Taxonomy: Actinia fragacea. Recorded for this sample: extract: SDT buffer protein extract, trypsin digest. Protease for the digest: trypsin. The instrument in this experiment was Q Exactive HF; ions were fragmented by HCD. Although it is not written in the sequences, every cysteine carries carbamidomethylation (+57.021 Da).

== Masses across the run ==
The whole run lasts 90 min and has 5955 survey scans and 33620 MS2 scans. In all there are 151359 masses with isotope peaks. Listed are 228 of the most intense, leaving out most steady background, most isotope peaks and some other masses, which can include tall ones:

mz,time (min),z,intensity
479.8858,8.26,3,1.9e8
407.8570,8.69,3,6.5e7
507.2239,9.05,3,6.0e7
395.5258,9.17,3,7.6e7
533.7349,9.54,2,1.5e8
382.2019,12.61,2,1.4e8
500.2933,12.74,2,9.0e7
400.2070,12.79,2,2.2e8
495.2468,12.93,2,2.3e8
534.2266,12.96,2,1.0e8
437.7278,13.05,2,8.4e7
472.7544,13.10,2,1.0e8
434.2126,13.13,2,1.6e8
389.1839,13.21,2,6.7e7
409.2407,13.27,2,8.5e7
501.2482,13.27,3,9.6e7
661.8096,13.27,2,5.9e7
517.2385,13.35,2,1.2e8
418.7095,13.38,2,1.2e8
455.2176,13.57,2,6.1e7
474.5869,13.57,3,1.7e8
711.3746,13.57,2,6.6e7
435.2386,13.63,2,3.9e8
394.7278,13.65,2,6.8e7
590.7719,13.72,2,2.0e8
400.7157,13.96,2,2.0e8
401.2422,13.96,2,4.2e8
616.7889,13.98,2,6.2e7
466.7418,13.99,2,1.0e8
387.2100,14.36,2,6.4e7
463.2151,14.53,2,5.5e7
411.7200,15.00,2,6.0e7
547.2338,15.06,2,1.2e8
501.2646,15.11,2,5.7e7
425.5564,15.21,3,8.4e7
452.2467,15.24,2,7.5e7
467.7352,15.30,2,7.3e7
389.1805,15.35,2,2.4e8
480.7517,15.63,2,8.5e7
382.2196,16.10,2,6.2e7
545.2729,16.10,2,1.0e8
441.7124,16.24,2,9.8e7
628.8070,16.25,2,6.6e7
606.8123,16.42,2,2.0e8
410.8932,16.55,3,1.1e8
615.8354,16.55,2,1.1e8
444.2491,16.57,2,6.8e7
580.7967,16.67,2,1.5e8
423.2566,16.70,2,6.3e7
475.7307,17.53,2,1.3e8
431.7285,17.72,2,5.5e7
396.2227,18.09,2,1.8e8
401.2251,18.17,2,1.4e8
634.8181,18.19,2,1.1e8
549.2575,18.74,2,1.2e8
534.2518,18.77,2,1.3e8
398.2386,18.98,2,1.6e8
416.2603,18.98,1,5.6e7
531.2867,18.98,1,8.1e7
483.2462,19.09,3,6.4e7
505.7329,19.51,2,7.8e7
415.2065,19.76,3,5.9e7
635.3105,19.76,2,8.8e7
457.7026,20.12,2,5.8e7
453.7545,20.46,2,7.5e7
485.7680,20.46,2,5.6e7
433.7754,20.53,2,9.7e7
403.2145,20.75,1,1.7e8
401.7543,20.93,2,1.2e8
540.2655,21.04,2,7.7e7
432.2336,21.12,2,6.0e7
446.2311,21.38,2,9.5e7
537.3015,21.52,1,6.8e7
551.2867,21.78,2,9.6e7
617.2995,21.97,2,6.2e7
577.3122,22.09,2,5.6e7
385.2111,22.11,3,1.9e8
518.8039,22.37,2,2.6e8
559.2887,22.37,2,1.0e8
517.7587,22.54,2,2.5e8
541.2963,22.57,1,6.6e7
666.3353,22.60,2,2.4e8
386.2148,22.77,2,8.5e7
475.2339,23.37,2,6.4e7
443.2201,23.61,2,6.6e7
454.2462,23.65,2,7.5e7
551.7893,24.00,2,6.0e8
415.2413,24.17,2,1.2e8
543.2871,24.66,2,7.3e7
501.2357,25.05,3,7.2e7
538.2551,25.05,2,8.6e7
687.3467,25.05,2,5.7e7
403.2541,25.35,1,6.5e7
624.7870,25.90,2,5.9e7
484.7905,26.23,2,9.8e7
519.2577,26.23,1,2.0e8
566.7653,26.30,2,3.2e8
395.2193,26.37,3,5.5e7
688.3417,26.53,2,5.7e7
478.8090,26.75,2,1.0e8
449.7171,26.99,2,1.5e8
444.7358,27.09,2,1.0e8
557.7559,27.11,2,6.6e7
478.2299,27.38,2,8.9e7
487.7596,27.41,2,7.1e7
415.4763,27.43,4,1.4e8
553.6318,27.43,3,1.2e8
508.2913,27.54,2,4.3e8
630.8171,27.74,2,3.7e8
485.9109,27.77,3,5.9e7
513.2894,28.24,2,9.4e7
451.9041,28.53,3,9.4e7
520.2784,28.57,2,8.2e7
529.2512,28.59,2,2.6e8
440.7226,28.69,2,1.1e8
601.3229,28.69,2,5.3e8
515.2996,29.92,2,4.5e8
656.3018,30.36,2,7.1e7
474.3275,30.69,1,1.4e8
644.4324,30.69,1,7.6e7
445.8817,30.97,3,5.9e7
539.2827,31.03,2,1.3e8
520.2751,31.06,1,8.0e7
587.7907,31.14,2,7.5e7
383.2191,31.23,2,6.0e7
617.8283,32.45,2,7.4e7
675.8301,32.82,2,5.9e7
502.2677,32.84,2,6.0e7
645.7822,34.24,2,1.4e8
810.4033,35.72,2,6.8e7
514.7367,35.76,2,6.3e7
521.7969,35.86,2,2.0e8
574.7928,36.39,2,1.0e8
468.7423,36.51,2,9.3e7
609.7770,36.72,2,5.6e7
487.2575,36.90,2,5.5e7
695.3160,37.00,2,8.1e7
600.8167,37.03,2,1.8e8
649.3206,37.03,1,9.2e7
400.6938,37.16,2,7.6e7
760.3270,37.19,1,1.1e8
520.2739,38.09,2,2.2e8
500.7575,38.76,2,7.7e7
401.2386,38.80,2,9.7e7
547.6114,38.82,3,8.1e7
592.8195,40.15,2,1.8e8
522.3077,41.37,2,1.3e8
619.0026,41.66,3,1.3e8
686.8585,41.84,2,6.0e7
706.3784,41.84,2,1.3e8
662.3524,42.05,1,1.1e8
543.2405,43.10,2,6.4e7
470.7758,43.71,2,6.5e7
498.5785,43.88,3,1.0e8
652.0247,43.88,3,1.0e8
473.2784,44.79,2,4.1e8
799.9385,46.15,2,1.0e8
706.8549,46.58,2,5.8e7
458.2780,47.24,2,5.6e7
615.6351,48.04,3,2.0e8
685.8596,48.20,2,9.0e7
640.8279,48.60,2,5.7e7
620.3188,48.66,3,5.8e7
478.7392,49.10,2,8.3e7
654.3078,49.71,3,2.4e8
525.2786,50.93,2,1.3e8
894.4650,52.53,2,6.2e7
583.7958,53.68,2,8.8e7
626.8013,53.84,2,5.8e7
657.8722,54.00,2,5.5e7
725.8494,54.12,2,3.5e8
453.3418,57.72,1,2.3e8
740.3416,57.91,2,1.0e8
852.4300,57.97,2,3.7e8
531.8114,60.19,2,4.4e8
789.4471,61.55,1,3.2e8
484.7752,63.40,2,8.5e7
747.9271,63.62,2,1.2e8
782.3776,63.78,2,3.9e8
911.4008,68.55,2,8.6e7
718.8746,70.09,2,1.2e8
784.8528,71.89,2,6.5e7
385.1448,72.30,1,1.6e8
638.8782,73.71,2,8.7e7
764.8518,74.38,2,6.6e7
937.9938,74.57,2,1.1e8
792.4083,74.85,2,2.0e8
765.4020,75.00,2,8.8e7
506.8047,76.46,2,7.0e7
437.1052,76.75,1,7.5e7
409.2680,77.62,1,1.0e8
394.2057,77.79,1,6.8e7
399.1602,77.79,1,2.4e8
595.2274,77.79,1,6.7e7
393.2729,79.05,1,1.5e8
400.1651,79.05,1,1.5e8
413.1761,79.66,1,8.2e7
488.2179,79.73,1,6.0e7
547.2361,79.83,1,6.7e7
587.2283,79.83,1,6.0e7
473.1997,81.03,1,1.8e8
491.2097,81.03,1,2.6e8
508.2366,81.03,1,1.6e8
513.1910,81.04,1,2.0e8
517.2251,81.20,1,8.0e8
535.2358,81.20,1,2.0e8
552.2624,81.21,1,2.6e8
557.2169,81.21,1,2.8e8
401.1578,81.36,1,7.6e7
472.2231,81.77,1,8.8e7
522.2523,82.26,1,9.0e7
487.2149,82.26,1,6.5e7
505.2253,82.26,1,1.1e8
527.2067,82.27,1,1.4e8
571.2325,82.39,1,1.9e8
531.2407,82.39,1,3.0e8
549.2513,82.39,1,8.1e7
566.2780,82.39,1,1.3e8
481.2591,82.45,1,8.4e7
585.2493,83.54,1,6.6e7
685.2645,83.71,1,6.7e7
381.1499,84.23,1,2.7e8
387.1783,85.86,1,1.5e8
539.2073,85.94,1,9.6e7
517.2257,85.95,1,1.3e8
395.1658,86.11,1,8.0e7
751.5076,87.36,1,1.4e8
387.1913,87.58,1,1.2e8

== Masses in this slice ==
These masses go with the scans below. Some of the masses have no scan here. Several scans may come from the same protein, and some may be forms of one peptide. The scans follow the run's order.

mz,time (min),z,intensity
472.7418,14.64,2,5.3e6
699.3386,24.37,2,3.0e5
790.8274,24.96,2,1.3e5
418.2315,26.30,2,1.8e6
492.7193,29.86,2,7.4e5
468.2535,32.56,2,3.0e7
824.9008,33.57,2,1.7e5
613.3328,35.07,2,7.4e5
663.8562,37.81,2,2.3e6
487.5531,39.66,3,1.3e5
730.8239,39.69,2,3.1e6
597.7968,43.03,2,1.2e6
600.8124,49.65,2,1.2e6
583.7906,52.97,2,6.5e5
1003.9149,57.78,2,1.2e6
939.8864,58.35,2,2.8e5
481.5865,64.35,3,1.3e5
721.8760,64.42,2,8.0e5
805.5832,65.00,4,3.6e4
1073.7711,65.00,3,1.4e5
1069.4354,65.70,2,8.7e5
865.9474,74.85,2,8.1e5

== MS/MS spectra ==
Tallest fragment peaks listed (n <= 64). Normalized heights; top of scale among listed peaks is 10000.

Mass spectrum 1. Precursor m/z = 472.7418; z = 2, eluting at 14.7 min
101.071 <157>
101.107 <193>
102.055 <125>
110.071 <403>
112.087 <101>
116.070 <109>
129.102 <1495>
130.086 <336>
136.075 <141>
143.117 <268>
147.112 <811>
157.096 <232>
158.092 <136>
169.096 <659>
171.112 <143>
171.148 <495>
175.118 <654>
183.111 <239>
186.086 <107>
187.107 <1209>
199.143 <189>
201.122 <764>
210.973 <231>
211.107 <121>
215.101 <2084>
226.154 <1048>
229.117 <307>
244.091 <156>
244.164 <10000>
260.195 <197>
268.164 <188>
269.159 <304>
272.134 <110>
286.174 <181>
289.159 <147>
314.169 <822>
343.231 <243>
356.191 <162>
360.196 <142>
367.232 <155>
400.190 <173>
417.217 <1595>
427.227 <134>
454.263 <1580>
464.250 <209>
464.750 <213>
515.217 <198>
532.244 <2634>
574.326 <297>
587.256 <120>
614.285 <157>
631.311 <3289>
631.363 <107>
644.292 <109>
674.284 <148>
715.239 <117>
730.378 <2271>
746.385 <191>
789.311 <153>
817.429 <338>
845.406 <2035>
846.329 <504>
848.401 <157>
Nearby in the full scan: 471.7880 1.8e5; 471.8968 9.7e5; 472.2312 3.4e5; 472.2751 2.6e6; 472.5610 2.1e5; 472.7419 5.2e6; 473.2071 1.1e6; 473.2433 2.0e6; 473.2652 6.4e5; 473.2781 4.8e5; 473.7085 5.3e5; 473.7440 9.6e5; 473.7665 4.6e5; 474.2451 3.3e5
Matches:
#1 VDVVDQNR	0.99
Annotated peaks: y1+ = 175.118, y2+ = 289.159, y3+ = 417.217, y4+ = 532.244, y5+ = 631.311, y6+ = 730.378, y7+ = 845.406, b2+ = 215.101, b3+ = 314.169, y1-NH3+ = 158.092, y2-NH3+ = 272.134, y3-NH3+ = 400.190, y4-NH3+ = 515.217, y5-NH3+ = 614.285, a2+ = 187.107, a3+ = 286.174, internal-VV-CO = 171.148, internal-VV = 199.143, internal-DQ = 244.091, imm(Q) = 101.071, imm(R-NH3) = 112.087

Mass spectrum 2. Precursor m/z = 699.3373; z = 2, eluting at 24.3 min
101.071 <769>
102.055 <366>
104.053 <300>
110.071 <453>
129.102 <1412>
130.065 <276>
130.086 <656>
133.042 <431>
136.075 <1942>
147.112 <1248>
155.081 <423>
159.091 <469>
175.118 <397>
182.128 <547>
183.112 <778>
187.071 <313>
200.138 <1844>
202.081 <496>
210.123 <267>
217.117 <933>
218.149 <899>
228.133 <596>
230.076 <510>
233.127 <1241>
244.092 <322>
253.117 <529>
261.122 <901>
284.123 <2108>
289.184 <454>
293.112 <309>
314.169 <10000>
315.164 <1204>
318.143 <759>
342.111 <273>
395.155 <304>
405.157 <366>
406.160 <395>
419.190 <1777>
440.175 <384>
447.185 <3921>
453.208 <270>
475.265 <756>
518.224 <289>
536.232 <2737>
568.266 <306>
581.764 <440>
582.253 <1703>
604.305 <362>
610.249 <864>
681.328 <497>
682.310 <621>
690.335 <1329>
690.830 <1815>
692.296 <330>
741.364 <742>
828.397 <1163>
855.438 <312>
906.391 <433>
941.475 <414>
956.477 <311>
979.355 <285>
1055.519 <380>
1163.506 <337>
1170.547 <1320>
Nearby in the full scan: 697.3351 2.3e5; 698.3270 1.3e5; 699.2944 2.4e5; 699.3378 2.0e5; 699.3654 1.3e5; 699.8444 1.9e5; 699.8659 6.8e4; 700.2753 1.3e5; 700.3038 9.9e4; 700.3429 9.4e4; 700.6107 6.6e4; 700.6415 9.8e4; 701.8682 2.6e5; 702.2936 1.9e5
Matches:
#1 QVDNLSHEWAAK	0.90
Annotated peaks: y1+ = 147.112, y2+ = 218.149, y3+ = 289.184, y4+ = 475.265, y5+ = 604.305, y6+ = 741.364, y7+ = 828.397, y8+ = 941.475, y9+ = 1055.519, y10+ = 1170.547, b2+ = 228.133, y1-H2O+ = 129.102, y1-NH3+ = 130.086, b2-H2O+ = 210.123, b4-NH3+ = 440.175, b8-NH3+ = 906.391, b8-H2O++ = 453.208, b10-NH3+ = 1163.506, b10-H2O++ = 581.764, b10-NH3++ = 582.253, a1+ = 101.071, a2+ = 200.138, a3+ = 315.164, parent-H2O++ = 690.335, parent-NH3++ = 690.830, imm(E) = 102.055, imm(H) = 110.071, imm(W) = 159.091

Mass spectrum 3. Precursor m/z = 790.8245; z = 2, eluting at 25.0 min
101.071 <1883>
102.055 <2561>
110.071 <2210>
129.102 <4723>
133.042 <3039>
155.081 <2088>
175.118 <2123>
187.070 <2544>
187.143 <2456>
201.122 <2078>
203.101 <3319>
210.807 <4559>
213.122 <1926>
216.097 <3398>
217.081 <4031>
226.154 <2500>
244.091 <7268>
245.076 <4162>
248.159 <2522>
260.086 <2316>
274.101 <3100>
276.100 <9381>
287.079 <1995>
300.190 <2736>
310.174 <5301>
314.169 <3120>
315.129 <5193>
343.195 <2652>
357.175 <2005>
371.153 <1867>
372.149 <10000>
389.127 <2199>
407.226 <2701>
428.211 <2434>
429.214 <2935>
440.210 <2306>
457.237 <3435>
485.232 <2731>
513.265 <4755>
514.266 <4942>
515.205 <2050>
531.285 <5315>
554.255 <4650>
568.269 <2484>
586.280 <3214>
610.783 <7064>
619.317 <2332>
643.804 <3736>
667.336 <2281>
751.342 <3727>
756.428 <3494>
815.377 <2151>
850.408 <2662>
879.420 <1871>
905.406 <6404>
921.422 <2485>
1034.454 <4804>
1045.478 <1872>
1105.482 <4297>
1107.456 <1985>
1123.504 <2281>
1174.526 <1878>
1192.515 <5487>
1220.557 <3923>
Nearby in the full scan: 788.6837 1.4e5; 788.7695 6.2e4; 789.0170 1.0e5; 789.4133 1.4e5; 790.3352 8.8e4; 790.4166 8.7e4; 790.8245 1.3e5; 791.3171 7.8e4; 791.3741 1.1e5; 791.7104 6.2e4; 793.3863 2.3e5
Matches:
#1 SDGESAEGNDLAMER	0.90
Annotated peaks: y1+ = 175.118, y5+ = 619.317, y8+ = 905.406, y9+ = 1034.454, y10+ = 1105.482, y11+ = 1192.515, b3+ = 260.086, b4+ = 389.127, imm(E) = 102.055

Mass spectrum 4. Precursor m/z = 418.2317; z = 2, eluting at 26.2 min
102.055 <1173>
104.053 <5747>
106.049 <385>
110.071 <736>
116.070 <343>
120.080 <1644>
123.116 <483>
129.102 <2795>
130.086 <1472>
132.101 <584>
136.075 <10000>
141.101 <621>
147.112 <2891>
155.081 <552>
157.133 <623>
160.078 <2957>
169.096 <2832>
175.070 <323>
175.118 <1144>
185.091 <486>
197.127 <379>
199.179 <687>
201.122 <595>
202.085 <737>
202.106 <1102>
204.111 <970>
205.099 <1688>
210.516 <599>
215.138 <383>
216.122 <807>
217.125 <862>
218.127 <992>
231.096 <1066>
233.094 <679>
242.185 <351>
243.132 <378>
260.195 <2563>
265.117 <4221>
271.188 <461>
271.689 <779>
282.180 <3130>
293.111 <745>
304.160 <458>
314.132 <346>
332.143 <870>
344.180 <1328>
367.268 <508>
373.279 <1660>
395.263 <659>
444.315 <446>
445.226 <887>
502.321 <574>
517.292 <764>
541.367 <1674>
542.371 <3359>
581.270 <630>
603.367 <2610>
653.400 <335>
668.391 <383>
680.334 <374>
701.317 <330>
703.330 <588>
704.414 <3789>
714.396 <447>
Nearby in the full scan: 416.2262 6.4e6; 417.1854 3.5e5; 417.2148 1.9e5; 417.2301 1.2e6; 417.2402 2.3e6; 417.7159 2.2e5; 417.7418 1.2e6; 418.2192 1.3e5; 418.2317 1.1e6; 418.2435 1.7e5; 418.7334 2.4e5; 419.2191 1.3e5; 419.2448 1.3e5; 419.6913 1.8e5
Matches:
#1 MTTELLK	0.99
Annotated peaks: y1+ = 147.112, y2+ = 260.195, y3+ = 373.279, y4+ = 502.321, y5+ = 603.367, y6+ = 704.414, b2+ = 233.094, y1-H2O+ = 129.102, y1-NH3+ = 130.086, y2-H2O+ = 242.185, a2+ = 205.099, internal-TTE-H2O = 314.132, internal-TTE = 332.143, internal-TEL = 344.180, internal-TTEL = 445.226, imm(E) = 102.055, imm(M) = 104.053

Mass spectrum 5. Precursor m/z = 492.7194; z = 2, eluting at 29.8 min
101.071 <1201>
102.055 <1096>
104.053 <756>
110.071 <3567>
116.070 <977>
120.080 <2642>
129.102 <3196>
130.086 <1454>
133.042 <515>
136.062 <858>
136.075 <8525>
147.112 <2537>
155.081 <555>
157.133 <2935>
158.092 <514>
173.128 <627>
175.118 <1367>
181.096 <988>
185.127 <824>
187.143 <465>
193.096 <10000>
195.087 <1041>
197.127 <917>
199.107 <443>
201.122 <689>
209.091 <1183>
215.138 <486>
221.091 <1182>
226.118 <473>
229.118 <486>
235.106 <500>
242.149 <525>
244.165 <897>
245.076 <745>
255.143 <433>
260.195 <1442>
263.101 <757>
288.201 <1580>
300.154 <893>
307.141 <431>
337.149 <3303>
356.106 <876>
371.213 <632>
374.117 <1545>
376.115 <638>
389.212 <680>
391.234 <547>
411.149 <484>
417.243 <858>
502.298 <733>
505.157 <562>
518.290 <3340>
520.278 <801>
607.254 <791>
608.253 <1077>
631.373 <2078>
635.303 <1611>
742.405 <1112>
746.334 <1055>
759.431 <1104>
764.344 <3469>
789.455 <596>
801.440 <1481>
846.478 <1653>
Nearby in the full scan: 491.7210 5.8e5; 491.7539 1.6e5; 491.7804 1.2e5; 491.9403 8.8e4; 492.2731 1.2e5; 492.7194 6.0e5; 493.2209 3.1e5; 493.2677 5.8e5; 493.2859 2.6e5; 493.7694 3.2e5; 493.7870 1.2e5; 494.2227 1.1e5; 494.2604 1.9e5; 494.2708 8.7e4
Matches:
#1 GYEDEMLK	0.99
Annotated peaks: y1+ = 147.112, y2+ = 260.195, y3+ = 391.234, y4+ = 520.278, y5+ = 635.303, y6+ = 764.344, b2+ = 221.091, y1-H2O+ = 129.102, y1-NH3+ = 130.086, y6-H2O+ = 746.334, a2+ = 193.096, internal-EDE-H2O = 356.106, internal-EDE = 374.117, internal-DEM = 376.115, internal-EDEM = 505.157, imm(E) = 102.055, imm(M) = 104.053, imm(Y) = 136.075

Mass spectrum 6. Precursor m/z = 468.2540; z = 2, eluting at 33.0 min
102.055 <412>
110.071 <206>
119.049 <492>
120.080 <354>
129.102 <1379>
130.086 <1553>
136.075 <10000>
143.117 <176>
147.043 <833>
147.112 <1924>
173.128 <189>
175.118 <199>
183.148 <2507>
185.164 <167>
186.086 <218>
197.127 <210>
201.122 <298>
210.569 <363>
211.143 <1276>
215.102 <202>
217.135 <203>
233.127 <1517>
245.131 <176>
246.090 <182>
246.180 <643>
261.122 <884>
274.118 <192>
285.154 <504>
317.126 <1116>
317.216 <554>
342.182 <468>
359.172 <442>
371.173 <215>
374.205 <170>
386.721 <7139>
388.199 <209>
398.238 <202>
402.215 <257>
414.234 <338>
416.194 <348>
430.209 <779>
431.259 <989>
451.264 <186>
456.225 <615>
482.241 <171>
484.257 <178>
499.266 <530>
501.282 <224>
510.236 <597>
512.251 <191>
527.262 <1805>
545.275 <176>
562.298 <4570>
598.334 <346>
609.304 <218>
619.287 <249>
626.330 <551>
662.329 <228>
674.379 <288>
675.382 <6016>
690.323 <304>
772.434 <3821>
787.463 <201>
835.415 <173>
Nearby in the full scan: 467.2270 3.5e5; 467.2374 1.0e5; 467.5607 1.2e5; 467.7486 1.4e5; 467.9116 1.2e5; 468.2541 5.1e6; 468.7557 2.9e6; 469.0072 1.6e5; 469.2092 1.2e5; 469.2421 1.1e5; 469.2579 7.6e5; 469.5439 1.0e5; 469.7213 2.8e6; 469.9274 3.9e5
Matches:
#1 YPLMNAVK	0.99
Annotated peaks: y1+ = 147.112, y2+ = 246.180, y3+ = 317.216, y4+ = 431.259, y5+ = 562.298, y6+ = 675.382, y7+ = 772.434, y7++ = 386.721, b2+ = 261.122, b3+ = 374.205, b5+ = 619.287, b6+ = 690.323, y1-H2O+ = 129.102, y1-NH3+ = 130.086, y4-NH3+ = 414.234, y5-NH3+ = 545.275, a2+ = 233.127, a6+ = 662.329, internal-PL-CO = 183.148, internal-NA = 186.086, internal-PL = 211.143, internal-LM-CO = 217.135, internal-LM = 245.131, internal-MN = 246.090, internal-NAV = 285.154, internal-MNA = 317.126, internal-PLM = 342.182, internal-LMN = 359.172, internal-MNAV = 416.194, internal-LMNA = 430.209, internal-PLMN = 456.225, internal-PLMNA = 527.262, internal-PLMNAV = 626.330, imm(Y) = 136.075

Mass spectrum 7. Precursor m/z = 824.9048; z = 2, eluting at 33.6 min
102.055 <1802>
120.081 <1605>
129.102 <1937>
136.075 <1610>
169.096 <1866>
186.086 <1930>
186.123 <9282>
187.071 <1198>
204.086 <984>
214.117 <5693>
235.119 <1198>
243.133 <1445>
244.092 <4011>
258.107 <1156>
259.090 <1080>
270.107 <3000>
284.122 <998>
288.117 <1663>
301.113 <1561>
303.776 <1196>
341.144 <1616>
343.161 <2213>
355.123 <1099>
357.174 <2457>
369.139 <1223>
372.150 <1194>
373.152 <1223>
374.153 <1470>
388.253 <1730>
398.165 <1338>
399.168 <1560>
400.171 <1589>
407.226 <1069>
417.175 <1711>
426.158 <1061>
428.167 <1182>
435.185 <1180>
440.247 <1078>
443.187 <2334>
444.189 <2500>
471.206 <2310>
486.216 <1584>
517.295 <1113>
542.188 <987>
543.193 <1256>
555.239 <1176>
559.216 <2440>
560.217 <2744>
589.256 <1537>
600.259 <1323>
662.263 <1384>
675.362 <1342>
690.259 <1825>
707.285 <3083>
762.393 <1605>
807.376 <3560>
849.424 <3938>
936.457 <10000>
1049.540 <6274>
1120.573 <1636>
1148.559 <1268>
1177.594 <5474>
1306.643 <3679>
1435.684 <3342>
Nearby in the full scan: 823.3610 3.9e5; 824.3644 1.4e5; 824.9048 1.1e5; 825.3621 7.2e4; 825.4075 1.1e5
Matches:
#1 NVEEGALSSSSAEGLAK	0.99
Annotated peaks: y4+ = 388.253, y5+ = 517.295, y7+ = 675.362, y8+ = 762.393, y9+ = 849.424, y10+ = 936.457, y11+ = 1049.540, y12+ = 1120.573, y13+ = 1177.594, y14+ = 1306.643, y15+ = 1435.684, b2+ = 214.117, b3+ = 343.161, b6+ = 600.259, y1-H2O+ = 129.102, a2+ = 186.123, internal-EG = 187.071, internal-EGA = 258.107, internal-EE = 259.090, internal-SAE-H2O = 270.107, internal-SAE = 288.117, imm(E) = 102.055

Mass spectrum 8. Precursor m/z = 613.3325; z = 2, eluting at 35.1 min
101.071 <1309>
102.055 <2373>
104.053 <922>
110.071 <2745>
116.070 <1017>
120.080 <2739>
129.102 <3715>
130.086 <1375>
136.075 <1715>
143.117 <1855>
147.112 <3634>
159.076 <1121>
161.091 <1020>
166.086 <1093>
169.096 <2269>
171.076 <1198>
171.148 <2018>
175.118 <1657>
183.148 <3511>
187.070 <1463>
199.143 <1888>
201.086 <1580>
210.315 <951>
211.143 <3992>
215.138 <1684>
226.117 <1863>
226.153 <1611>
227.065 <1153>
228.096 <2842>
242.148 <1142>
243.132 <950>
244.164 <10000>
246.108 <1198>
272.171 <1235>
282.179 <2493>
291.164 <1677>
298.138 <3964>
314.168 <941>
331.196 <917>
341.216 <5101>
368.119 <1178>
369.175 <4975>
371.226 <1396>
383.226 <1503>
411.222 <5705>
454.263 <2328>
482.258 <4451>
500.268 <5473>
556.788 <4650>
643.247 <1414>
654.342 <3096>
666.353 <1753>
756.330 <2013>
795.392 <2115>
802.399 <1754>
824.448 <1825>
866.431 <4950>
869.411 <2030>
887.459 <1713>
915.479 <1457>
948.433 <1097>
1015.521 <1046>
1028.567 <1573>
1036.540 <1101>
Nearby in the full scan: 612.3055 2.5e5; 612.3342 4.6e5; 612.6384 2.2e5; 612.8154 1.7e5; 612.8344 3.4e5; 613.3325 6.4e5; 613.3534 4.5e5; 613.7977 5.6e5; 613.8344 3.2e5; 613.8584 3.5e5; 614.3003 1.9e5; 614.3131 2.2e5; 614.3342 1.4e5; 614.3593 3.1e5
Matches:
#1 IPQCQELLPK	0.99
Annotated peaks: y1+ = 147.112, y2+ = 244.164, y7+ = 887.459, y8+ = 1015.521, y9++ = 556.788, b2+ = 211.143, b6+ = 756.330, b7+ = 869.411, y1-H2O+ = 129.102, y1-NH3+ = 130.086, y2-H2O+ = 226.153, a2+ = 183.148, internal-PQCQE = 643.247, imm(Q) = 101.071, imm(E) = 102.055

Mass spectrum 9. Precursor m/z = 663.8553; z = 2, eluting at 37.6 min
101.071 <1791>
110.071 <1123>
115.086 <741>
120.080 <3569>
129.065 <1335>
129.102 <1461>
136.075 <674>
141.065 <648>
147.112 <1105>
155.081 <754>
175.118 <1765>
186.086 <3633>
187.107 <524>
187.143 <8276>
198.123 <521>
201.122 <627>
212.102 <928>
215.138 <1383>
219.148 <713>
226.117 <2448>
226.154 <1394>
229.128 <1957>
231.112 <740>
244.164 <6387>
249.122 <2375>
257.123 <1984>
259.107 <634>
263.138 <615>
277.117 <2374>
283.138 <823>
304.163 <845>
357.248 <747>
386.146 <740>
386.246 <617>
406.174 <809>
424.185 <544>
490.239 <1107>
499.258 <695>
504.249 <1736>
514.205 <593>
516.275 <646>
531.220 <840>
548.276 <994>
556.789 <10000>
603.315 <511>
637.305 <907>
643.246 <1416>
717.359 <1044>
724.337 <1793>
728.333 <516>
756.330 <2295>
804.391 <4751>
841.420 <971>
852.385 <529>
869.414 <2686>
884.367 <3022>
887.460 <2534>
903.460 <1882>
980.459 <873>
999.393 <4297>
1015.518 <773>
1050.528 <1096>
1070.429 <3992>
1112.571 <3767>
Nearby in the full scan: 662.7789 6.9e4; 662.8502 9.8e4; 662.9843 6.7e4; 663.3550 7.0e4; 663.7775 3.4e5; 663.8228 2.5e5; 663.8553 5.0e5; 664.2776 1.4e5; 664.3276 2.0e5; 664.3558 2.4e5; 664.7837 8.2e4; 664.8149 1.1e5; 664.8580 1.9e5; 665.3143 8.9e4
Against scan 8, this peptide measures about 101.05 Da heavier. The peaks in common include scan 8's y1+, y2+, y7+, y8+ and y9++.
Matches:
#1 TIPQCQELLPK	0.99
Annotated peaks: y1+ = 147.112, y2+ = 244.164, y3+ = 357.248, y7+ = 887.460, y8+ = 1015.518, y9+ = 1112.571, y9++ = 556.789, b2+ = 215.138, b6+ = 728.333, y1-H2O+ = 129.102, y2-H2O+ = 226.154, y8-H2O++ = 499.258, y9-NH3++ = 548.276, a2+ = 187.143, internal-PQC = 386.146, internal-PQCQ = 514.205, internal-CQEL = 531.220, internal-PQCQE = 643.246, internal-PQCQEL = 756.330, imm(Q) = 101.071

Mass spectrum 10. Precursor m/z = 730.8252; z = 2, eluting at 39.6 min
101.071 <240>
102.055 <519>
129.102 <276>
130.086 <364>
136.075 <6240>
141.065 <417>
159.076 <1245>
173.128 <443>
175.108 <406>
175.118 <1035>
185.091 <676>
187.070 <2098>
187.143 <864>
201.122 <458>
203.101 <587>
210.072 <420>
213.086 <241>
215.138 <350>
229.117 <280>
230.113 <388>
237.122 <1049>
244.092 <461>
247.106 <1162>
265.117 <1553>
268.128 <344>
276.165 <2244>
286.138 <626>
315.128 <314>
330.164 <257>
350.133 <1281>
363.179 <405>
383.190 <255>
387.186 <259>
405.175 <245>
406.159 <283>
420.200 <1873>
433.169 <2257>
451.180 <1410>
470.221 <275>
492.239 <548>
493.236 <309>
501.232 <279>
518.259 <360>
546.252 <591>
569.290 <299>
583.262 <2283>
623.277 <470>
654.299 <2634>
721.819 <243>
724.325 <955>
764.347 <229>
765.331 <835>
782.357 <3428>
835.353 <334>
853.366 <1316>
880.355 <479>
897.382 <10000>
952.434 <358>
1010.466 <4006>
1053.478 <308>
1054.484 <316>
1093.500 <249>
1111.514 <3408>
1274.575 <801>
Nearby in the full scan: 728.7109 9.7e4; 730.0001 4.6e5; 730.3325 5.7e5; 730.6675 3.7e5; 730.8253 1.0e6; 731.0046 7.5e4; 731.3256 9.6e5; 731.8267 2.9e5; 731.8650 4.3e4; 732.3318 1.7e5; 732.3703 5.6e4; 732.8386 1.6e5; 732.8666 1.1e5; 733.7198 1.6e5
Matches:
#1 GEYTIDQAYGGMR	0.99
Annotated peaks: y1+ = 175.118, y3+ = 363.179, y4+ = 420.200, y5+ = 583.262, y6+ = 654.299, y7+ = 782.357, y8+ = 897.382, y9+ = 1010.466, y10+ = 1111.514, y11+ = 1274.575, b2+ = 187.070, b3+ = 350.133, b4+ = 451.180, y7-NH3+ = 765.331, y8-NH3+ = 880.355, y10-H2O+ = 1093.500, b4-H2O+ = 433.169, b5-H2O+ = 546.252, a2+ = 159.076, parent-H2O++ = 721.819, internal-TI-CO = 187.143, internal-ID-CO = 201.122, internal-TI = 215.138, internal-ID = 229.117, internal-YT-CO = 237.122, internal-DQ = 244.092, internal-YT-H2O = 247.106, internal-YT = 265.117, internal-DQA = 315.128, internal-TID = 330.164, imm(Q) = 101.071, imm(E) = 102.055, imm(Y) = 136.075

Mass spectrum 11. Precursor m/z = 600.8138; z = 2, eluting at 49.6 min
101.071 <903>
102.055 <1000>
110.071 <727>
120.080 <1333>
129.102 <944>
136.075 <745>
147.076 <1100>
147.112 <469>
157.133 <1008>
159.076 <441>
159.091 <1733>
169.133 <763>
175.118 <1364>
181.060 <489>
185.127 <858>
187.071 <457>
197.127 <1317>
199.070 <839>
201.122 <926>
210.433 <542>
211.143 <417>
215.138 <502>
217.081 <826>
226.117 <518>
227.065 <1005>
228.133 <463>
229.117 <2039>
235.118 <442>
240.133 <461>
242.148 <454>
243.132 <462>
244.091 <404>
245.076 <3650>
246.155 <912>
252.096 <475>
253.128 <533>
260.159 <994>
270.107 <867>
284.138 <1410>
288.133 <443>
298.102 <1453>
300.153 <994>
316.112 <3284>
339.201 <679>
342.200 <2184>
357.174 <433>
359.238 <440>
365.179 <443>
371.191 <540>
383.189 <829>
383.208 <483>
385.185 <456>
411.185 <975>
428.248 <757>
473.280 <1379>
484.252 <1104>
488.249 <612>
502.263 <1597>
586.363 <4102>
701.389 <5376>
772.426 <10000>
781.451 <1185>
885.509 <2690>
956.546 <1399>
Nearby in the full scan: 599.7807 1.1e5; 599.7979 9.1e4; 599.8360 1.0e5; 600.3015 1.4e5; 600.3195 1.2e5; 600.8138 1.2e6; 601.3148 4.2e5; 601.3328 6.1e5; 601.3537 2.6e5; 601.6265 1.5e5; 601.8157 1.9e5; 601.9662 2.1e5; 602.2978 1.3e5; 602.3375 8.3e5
Matches:
#1 EDALADLNIAR	0.99
Annotated peaks: y1+ = 175.118, y2+ = 246.155, y3+ = 359.238, y4+ = 473.280, y5+ = 586.363, y6+ = 701.389, y7+ = 772.426, y8+ = 885.509, y9+ = 956.546, b2+ = 245.076, b3+ = 316.112, b2-H2O+ = 227.065, b3-H2O+ = 298.102, b4-H2O+ = 411.185, a1+ = 102.055, a2+ = 217.081, internal-AL-CO = 157.133, internal-DA-CO = 159.076, internal-AL = 185.127, internal-DA = 187.071, internal-DL-CO = 201.122, internal-LN = 228.133, internal-DL = 229.117, internal-DAL = 300.153, internal-DALA = 371.191

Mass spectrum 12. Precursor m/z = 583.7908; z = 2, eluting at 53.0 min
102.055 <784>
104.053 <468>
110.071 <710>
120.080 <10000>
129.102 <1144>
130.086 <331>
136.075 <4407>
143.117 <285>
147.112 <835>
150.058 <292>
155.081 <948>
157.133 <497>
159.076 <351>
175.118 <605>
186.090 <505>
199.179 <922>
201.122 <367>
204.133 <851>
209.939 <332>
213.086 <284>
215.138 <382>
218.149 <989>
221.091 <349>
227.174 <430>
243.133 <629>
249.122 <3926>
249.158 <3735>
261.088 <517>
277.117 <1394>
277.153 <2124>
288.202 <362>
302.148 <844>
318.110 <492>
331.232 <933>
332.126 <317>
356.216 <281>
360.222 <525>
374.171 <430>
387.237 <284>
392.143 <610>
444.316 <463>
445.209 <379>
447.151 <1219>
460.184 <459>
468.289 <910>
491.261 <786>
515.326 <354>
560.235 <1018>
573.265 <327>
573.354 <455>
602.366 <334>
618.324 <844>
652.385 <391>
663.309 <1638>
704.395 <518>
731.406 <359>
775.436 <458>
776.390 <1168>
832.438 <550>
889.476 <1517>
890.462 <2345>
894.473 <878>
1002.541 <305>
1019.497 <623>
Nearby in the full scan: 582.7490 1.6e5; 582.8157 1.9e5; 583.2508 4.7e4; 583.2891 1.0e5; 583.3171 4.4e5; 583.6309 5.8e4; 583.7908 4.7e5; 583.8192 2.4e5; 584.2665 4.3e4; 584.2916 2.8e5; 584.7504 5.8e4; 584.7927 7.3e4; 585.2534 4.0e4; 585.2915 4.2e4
Matches:
#1 FEDAMELIAK	0.99
Annotated peaks: y1+ = 147.112, y2+ = 218.149, y3+ = 331.232, y4+ = 444.316, y5+ = 573.354, y6+ = 704.395, y7+ = 775.436, y8+ = 890.462, y9+ = 1019.497, b2+ = 277.117, b3+ = 392.143, y1-H2O+ = 129.102, y1-NH3+ = 130.086, y2-NH3+ = 201.122, a2+ = 249.122, internal-DAM = 318.110, internal-AME = 332.126, internal-ELI = 356.216, internal-MEL = 374.171, internal-AMEL = 445.209, internal-EDAM = 447.151, imm(E) = 102.055, imm(M) = 104.053, imm(F) = 120.080

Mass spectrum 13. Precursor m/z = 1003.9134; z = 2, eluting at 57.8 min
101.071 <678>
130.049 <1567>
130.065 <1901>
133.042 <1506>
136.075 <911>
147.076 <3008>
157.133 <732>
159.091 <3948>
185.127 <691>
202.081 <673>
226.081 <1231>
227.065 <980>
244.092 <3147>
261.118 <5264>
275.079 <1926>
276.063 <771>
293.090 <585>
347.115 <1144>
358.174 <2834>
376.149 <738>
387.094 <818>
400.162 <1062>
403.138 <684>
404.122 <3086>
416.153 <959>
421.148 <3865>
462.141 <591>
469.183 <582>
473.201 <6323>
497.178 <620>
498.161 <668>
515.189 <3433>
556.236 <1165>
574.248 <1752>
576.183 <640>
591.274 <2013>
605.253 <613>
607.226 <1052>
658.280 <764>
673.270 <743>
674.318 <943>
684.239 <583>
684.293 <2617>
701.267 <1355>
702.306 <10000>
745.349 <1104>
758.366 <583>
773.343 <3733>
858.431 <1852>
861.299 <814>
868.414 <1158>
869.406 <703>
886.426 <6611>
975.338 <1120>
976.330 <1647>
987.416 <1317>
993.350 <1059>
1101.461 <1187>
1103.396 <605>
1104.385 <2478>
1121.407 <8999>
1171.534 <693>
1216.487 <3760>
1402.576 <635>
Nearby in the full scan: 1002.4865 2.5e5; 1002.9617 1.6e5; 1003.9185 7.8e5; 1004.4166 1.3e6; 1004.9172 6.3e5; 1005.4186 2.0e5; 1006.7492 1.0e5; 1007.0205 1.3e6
Matches:
#1 AIPPYDTQPGMNDWCNQ	0.99
Annotated peaks: y1+ = 147.076, y2+ = 261.118, y3+ = 421.148, y4+ = 607.226, y9+ = 1121.407, b2+ = 185.127, b7+ = 758.366, b8+ = 886.426, b11+ = 1171.534, y1-NH3+ = 130.049, y2-NH3+ = 244.092, y3-H2O+ = 403.138, y3-NH3+ = 404.122, y9-H2O+ = 1103.396, y9-NH3+ = 1104.385, b8-H2O+ = 868.414, b8-NH3+ = 869.406, a2+ = 157.133, a8+ = 858.431, internal-CN = 275.079, internal-WC = 347.115, internal-PPY = 358.174, internal-PYD = 376.149, internal-PGMN = 400.162, internal-NDW = 416.153, internal-DWC = 462.141, internal-PPYD = 473.201, internal-PGMND = 515.189, internal-PPYDT = 574.248, internal-NDWC = 576.183, internal-PYDTQ = 605.253, internal-PGMNDW = 701.267, internal-PPYDTQ = 702.306, imm(Q) = 101.071, imm(C(cam)) = 133.042, imm(Y) = 136.075, imm(W) = 159.091

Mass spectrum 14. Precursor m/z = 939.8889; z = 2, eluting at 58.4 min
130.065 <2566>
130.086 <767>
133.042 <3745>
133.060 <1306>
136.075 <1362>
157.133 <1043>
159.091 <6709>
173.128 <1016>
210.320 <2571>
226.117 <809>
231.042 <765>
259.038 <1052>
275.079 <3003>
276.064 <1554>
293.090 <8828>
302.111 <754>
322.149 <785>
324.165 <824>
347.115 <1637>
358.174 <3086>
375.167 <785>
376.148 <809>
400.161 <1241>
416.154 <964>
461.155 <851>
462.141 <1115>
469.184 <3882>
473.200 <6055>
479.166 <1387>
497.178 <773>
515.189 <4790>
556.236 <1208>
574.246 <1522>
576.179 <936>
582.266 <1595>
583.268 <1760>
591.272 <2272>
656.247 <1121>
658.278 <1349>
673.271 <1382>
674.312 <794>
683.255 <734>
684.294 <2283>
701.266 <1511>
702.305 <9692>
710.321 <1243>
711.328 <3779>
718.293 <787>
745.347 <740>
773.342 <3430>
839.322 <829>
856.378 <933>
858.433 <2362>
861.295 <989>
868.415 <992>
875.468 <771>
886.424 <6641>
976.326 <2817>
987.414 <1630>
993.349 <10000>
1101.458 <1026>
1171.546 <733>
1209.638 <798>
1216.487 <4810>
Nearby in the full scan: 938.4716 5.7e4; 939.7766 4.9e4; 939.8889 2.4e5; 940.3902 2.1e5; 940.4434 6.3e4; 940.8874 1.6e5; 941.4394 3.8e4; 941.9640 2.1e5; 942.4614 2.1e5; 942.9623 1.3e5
Against scan 13, this peptide measures about 128.05 Da lighter. The peaks in common include that scan's b8+ and b11+. Moved by the same mass: scan 13's y4+ to 479.166 (y3+ here), y9+ to 993.349 (y8+ here).
Matches:
#1 AIPPYDTQPGMNDWCN	0.90
Annotated peaks: y1+ = 133.060, y2+ = 293.090, y3+ = 479.166, y8+ = 993.349, b8+ = 886.424, b11+ = 1171.546, y2-H2O+ = 275.079, y2-NH3+ = 276.064, y3-H2O+ = 461.155, y3-NH3+ = 462.141, y4-H2O+ = 576.179, y8-NH3+ = 976.326, b8-H2O+ = 868.415, a2+ = 157.133, a8+ = 858.433, internal-PPY = 358.174, internal-PYD = 376.148, internal-PGMN = 400.161, internal-NDW = 416.154, internal-PPYD = 473.200, internal-PGMND = 515.189, internal-PPYDT = 574.246, internal-PGMNDW = 701.266, internal-PPYDTQ = 702.305, imm(C(cam)) = 133.042, imm(Y) = 136.075, imm(W) = 159.091

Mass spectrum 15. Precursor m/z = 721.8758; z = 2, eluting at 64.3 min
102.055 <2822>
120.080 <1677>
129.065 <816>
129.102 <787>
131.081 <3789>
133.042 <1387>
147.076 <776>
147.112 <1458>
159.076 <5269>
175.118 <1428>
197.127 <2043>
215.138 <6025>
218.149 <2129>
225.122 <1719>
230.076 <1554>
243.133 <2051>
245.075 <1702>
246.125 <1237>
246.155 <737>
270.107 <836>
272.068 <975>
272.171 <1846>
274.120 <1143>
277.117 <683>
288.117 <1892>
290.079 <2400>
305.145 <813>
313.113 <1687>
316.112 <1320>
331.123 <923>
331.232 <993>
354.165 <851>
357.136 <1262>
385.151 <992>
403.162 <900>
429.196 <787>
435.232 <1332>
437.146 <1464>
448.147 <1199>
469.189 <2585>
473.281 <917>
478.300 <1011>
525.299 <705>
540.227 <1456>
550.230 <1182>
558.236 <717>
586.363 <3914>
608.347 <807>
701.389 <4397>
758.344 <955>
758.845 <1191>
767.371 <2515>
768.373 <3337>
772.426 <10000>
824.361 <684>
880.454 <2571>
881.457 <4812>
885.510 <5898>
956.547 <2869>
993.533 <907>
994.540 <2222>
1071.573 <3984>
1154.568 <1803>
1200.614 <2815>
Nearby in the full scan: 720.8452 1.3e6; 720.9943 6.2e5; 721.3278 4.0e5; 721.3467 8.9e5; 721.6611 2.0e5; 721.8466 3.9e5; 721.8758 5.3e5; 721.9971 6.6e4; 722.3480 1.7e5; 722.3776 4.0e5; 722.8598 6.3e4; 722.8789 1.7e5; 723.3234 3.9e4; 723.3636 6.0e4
Against scan 11, this peptide measures about 242.12 Da heavier. The peaks in common include that scan's y1+, y2+, y4+, y5+, y6+, y7+, y8+ and y9+. Shifted by that mass: that scan's b3+ to 558.236 (b5+ here).
Matches:
#1 ELEDALADLNIAR	0.99
Annotated peaks: y1+ = 175.118, y2+ = 246.155, y4+ = 473.281, y5+ = 586.363, y6+ = 701.389, y7+ = 772.426, y8+ = 885.510, y9+ = 956.547, y10+ = 1071.573, y11+ = 1200.614, b2+ = 243.133, b5+ = 558.236, b2-H2O+ = 225.122, b3-H2O+ = 354.165, b4-H2O+ = 469.189, b5-H2O+ = 540.227, a1+ = 102.055, a2+ = 215.138, internal-ED = 245.075, internal-EDA = 316.112, internal-LEDA = 429.196

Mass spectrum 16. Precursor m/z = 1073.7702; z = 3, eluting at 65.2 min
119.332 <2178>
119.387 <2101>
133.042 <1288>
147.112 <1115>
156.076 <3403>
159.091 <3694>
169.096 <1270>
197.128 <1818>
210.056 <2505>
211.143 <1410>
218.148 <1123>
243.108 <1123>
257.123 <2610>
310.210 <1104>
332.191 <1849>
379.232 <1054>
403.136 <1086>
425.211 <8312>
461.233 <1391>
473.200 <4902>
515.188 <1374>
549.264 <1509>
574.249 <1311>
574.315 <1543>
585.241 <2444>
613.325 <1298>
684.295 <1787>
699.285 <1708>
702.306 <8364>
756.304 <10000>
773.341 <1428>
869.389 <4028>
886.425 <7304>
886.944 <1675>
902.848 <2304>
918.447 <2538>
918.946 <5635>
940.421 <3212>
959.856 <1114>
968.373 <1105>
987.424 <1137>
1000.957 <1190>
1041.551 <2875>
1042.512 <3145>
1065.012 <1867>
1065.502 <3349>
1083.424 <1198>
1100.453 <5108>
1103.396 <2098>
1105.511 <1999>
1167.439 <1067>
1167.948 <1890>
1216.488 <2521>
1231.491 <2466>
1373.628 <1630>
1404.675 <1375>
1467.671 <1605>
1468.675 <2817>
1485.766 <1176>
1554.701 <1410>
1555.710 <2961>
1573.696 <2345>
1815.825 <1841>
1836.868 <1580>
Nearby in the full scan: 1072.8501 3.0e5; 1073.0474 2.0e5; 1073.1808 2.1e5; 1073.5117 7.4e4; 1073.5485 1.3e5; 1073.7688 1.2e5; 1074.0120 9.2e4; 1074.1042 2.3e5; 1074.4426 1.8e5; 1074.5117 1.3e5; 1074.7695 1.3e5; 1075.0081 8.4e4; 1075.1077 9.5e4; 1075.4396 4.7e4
Matches:
#1 AIPPYDTQPGMNDWCNQMCALGNCPATH	0.90
Annotated peaks: y1+ = 156.076, y2+ = 257.123, y4+ = 425.211, y5+ = 585.241, y6+ = 699.285, y7+ = 756.304, y8+ = 869.389, y9+ = 940.421, y10+ = 1100.453, y11+ = 1231.491, y20++ = 1167.439, b4+ = 379.232, b8+ = 886.425, y10-NH3+ = 1083.424, internal-CNQ = 403.136, internal-PPYD = 473.200, internal-PGMND = 515.188, internal-PPYDT = 574.249, internal-PPYDTQ = 702.306, imm(C(cam)) = 133.042, imm(W) = 159.091, y20++ M+1 = 1167.948

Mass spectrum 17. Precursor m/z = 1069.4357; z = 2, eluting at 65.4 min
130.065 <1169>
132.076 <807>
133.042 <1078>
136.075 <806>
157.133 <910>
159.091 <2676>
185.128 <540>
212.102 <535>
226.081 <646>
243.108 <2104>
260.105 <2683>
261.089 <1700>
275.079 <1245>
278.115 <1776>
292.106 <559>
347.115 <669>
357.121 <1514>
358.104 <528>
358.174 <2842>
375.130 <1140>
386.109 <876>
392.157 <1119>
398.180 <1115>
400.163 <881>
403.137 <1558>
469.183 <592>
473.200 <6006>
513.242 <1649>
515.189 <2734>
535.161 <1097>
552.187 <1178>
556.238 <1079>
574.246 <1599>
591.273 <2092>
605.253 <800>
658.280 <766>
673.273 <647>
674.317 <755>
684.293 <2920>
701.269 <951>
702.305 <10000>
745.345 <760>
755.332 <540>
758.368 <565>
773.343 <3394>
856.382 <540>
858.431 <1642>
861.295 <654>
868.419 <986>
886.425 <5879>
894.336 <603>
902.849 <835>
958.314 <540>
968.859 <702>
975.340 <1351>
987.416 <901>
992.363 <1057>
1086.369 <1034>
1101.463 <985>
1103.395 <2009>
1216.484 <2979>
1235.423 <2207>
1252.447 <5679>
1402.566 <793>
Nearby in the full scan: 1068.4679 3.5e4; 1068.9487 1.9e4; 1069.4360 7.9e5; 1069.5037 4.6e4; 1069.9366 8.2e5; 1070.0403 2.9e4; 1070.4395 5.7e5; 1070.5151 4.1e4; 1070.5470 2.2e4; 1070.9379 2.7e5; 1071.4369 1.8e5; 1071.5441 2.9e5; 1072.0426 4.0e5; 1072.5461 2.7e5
Against scan 13, this peptide measures about 131.04 Da heavier. Shared peaks include that scan's b2+, b7+ and b8+. Moved by the same mass: that scan's y1+ to 278.115 (y2+ here), y2+ to 392.157 (y3+ here), y3+ to 552.187 (y4+ here), y9+ to 1252.447 (y10+ here).
Matches:
#1 AIPPYDTQPGMNDWCNQM	0.90
Annotated peaks: y2+ = 278.115, y3+ = 392.157, y4+ = 552.187, y10+ = 1252.447, b2+ = 185.128, b7+ = 758.368, b8+ = 886.425, y2-H2O+ = 260.105, y2-NH3+ = 261.089, y3-NH3+ = 375.130, y4-NH3+ = 535.161, y10-NH3+ = 1235.423, b8-H2O+ = 868.419, a2+ = 157.133, a8+ = 858.431, internal-PPY = 358.174, internal-PGMN = 400.163, internal-CNQ = 403.137, internal-PPYD = 473.200, internal-PGMND = 515.189, internal-PPYDT = 574.246, internal-PYDTQ = 605.253, internal-PGMNDW = 701.269, internal-PPYDTQ = 702.305, imm(C(cam)) = 133.042, imm(Y) = 136.075, imm(W) = 159.091

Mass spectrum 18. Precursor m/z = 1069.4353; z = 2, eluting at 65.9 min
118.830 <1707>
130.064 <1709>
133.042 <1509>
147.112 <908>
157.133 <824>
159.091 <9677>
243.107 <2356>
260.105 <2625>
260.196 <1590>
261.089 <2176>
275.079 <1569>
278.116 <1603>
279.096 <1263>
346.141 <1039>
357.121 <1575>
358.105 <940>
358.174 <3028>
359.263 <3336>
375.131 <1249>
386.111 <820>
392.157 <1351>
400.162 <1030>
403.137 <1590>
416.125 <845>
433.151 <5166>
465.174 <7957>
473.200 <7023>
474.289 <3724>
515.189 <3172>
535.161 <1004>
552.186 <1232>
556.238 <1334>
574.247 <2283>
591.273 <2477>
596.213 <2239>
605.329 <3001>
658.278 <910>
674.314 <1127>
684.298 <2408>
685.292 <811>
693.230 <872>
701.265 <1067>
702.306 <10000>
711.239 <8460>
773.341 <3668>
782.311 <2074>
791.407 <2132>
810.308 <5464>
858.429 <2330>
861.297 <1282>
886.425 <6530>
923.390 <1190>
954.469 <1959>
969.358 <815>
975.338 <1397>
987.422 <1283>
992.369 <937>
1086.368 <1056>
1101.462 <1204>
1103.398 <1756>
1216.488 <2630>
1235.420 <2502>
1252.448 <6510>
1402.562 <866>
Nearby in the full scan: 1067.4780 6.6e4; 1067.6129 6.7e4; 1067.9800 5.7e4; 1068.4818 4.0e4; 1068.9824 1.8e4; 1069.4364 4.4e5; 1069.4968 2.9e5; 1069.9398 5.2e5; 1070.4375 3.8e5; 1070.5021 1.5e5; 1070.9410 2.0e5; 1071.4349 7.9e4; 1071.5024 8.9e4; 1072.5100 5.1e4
The same precursor as scan 17. Recurring here: scan 17's b8+, y2+, y3+, y4+ and y10+.
Matches:
#1 AIPPYDTQPGMNDWCNQM	0.60
#2 something else	0.40
Annotated peaks: y2+ = 278.116, y3+ = 392.157, y4+ = 552.186, y10+ = 1252.448, b8+ = 886.425, y2-H2O+ = 260.105, y2-NH3+ = 261.089, y3-NH3+ = 375.131, y4-NH3+ = 535.161, y10-NH3+ = 1235.420, a2+ = 157.133, a8+ = 858.429, internal-PPY = 358.174, internal-PGMN = 400.162, internal-CNQ = 403.137, internal-PPYD = 473.200, internal-PGMND = 515.189, internal-PPYDT = 574.247, internal-PGMNDW = 701.265, internal-PPYDTQ = 702.306, imm(C(cam)) = 133.042, imm(W) = 159.091

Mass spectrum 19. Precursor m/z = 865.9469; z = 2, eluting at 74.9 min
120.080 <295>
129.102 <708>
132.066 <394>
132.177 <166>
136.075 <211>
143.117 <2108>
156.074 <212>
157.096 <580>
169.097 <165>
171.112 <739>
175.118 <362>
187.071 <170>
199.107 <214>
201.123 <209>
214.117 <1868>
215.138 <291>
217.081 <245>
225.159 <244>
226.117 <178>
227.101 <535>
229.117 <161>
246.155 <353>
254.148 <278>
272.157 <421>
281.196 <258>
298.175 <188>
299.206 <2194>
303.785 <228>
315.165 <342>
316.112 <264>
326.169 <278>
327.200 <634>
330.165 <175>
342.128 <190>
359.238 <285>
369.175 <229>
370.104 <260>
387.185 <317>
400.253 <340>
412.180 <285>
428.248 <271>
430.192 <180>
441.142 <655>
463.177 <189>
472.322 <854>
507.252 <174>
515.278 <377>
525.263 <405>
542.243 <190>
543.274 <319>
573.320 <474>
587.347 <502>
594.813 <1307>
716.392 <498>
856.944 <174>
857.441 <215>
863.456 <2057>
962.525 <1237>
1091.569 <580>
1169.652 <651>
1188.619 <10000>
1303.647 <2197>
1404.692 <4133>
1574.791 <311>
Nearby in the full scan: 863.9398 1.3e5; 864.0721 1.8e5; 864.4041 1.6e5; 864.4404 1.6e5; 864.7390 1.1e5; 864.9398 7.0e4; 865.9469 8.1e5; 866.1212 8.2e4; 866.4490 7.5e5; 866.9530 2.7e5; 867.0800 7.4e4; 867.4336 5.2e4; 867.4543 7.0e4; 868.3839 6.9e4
Matches:
#1 GVGITDPEVFEDLLAR	0.99
Annotated peaks: y1+ = 175.118, y2+ = 246.155, y3+ = 359.238, y4+ = 472.322, y5+ = 587.347, y6+ = 716.392, y7+ = 863.456, y8+ = 962.525, y9+ = 1091.569, y10+ = 1188.619, y10++ = 594.813, y11+ = 1303.647, y12+ = 1404.692, y14+ = 1574.791, b2+ = 157.096, b3+ = 214.117, b4+ = 327.200, b5+ = 428.248, b6+ = 543.274, b6-H2O+ = 525.263, a2+ = 129.102, a4+ = 299.206, a5+ = 400.253, a6+ = 515.278, parent-H2O++ = 856.944, parent-NH3++ = 857.441, internal-GI-CO = 143.117, internal-GI = 171.112, internal-PE-CO = 199.107, internal-EV-CO = 201.123, internal-IT = 215.138, internal-TD = 217.081, internal-PE = 227.101, internal-EV = 229.117, internal-GIT-H2O = 254.148, internal-GIT = 272.157, internal-PEV = 326.169, internal-ITD = 330.165, internal-DPE = 342.128, internal-GITD = 387.185, imm(F) = 120.080

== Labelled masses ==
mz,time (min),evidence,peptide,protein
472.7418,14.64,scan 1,VDVVDQNR,Large ribosomal subunit protein eL14 (A0A6P8I8S8)
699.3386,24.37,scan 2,QVDNLSHEWAAK,Citrate synthase (A0A6P8HZ75)
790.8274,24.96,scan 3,SDGESAEGNDLAMER,"Dynein heavy chain 10, axonemal-like (A0A6P8IU36)"
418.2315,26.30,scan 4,MTTELLK,Citrate synthase (A0A6P8HZ75)
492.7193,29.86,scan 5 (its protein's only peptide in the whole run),GYEDEMLK,Lysosome membrane protein 2-like (A0A6P8HPG7) (rests on one peptide)
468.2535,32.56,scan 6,YPLMNAVK,Acidic mammalian chitinase-like (A0A6P8J1N3)
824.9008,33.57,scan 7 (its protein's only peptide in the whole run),NVEEGALSSSSAEGLAK,Zinc finger ZZ-type and EF-hand domain-containing protein 1-like (A0A6P8IM40) (rests on one peptide)
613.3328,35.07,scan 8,IPQCQELLPK,Citrate synthase (A0A6P8HZ75)
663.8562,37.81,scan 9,TIPQCQELLPK,Citrate synthase (A0A6P8HZ75)
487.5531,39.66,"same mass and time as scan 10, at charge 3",GEYTIDQAYGGMR,Citrate synthase (A0A6P8HZ75)
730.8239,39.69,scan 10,GEYTIDQAYGGMR,Citrate synthase (A0A6P8HZ75)
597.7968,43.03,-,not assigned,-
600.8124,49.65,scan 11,EDALADLNIAR,Tropomyosin-1-like (A0A6P8J928)
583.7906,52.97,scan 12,FEDAMELIAK,Citrate synthase (A0A6P8HZ75)
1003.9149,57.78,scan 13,AIPPYDTQPGMNDWCNQ,Acidic mammalian chitinase-like (A0A6P8J1N3)
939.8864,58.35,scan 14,AIPPYDTQPGMNDWCN,Acidic mammalian chitinase-like (A0A6P8J1N3)
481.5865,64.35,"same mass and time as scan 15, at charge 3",ELEDALADLNIAR,Tropomyosin-1-like (A0A6P8J928)
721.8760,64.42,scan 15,ELEDALADLNIAR,Tropomyosin-1-like (A0A6P8J928)
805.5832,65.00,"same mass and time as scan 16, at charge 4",AIPPYDTQPGMNDWCNQMCALGNCPATH,Acidic mammalian chitinase-like (A0A6P8J1N3)
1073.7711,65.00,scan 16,AIPPYDTQPGMNDWCNQMCALGNCPATH,Acidic mammalian chitinase-like (A0A6P8J1N3)
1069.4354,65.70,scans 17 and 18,AIPPYDTQPGMNDWCNQM,Acidic mammalian chitinase-like (A0A6P8J1N3)
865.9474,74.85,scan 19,GVGITDPEVFEDLLAR,"Dynein heavy chain 10, axonemal-like (A0A6P8IU36)"

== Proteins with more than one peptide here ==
- Scans 2, 4, 8, 9, 10 and 12: 6 peptides of Citrate synthase (LOC116294454, A0A6P8HZ75, Actinia tenebrosa). These scans cover residues 69-81, 105-115, 141-152, 207-216 and 459-465 of its 470 residues.
- Scans 3 and 19: 2 peptides of Dynein heavy chain 10, axonemal-like (LOC116304786, A0A6P8IU36, Actinia tenebrosa). These scans cover residues 16-31 and 89-103 of its 4650 residues.
- Scans 6, 13, 14, 16 and 17: 5 peptides of Acidic mammalian chitinase-like (LOC116307680, A0A6P8J1N3, Actinia tenebrosa). These scans cover residues 375-382 and 422-449 of its 453 residues. Scan 18 may belong here too.
- Scans 11 and 15: 2 peptides of Tropomyosin-1-like (LOC116307355, A0A6P8J928, Actinia tenebrosa). These scans cover residues 231-243 of its 244 residues.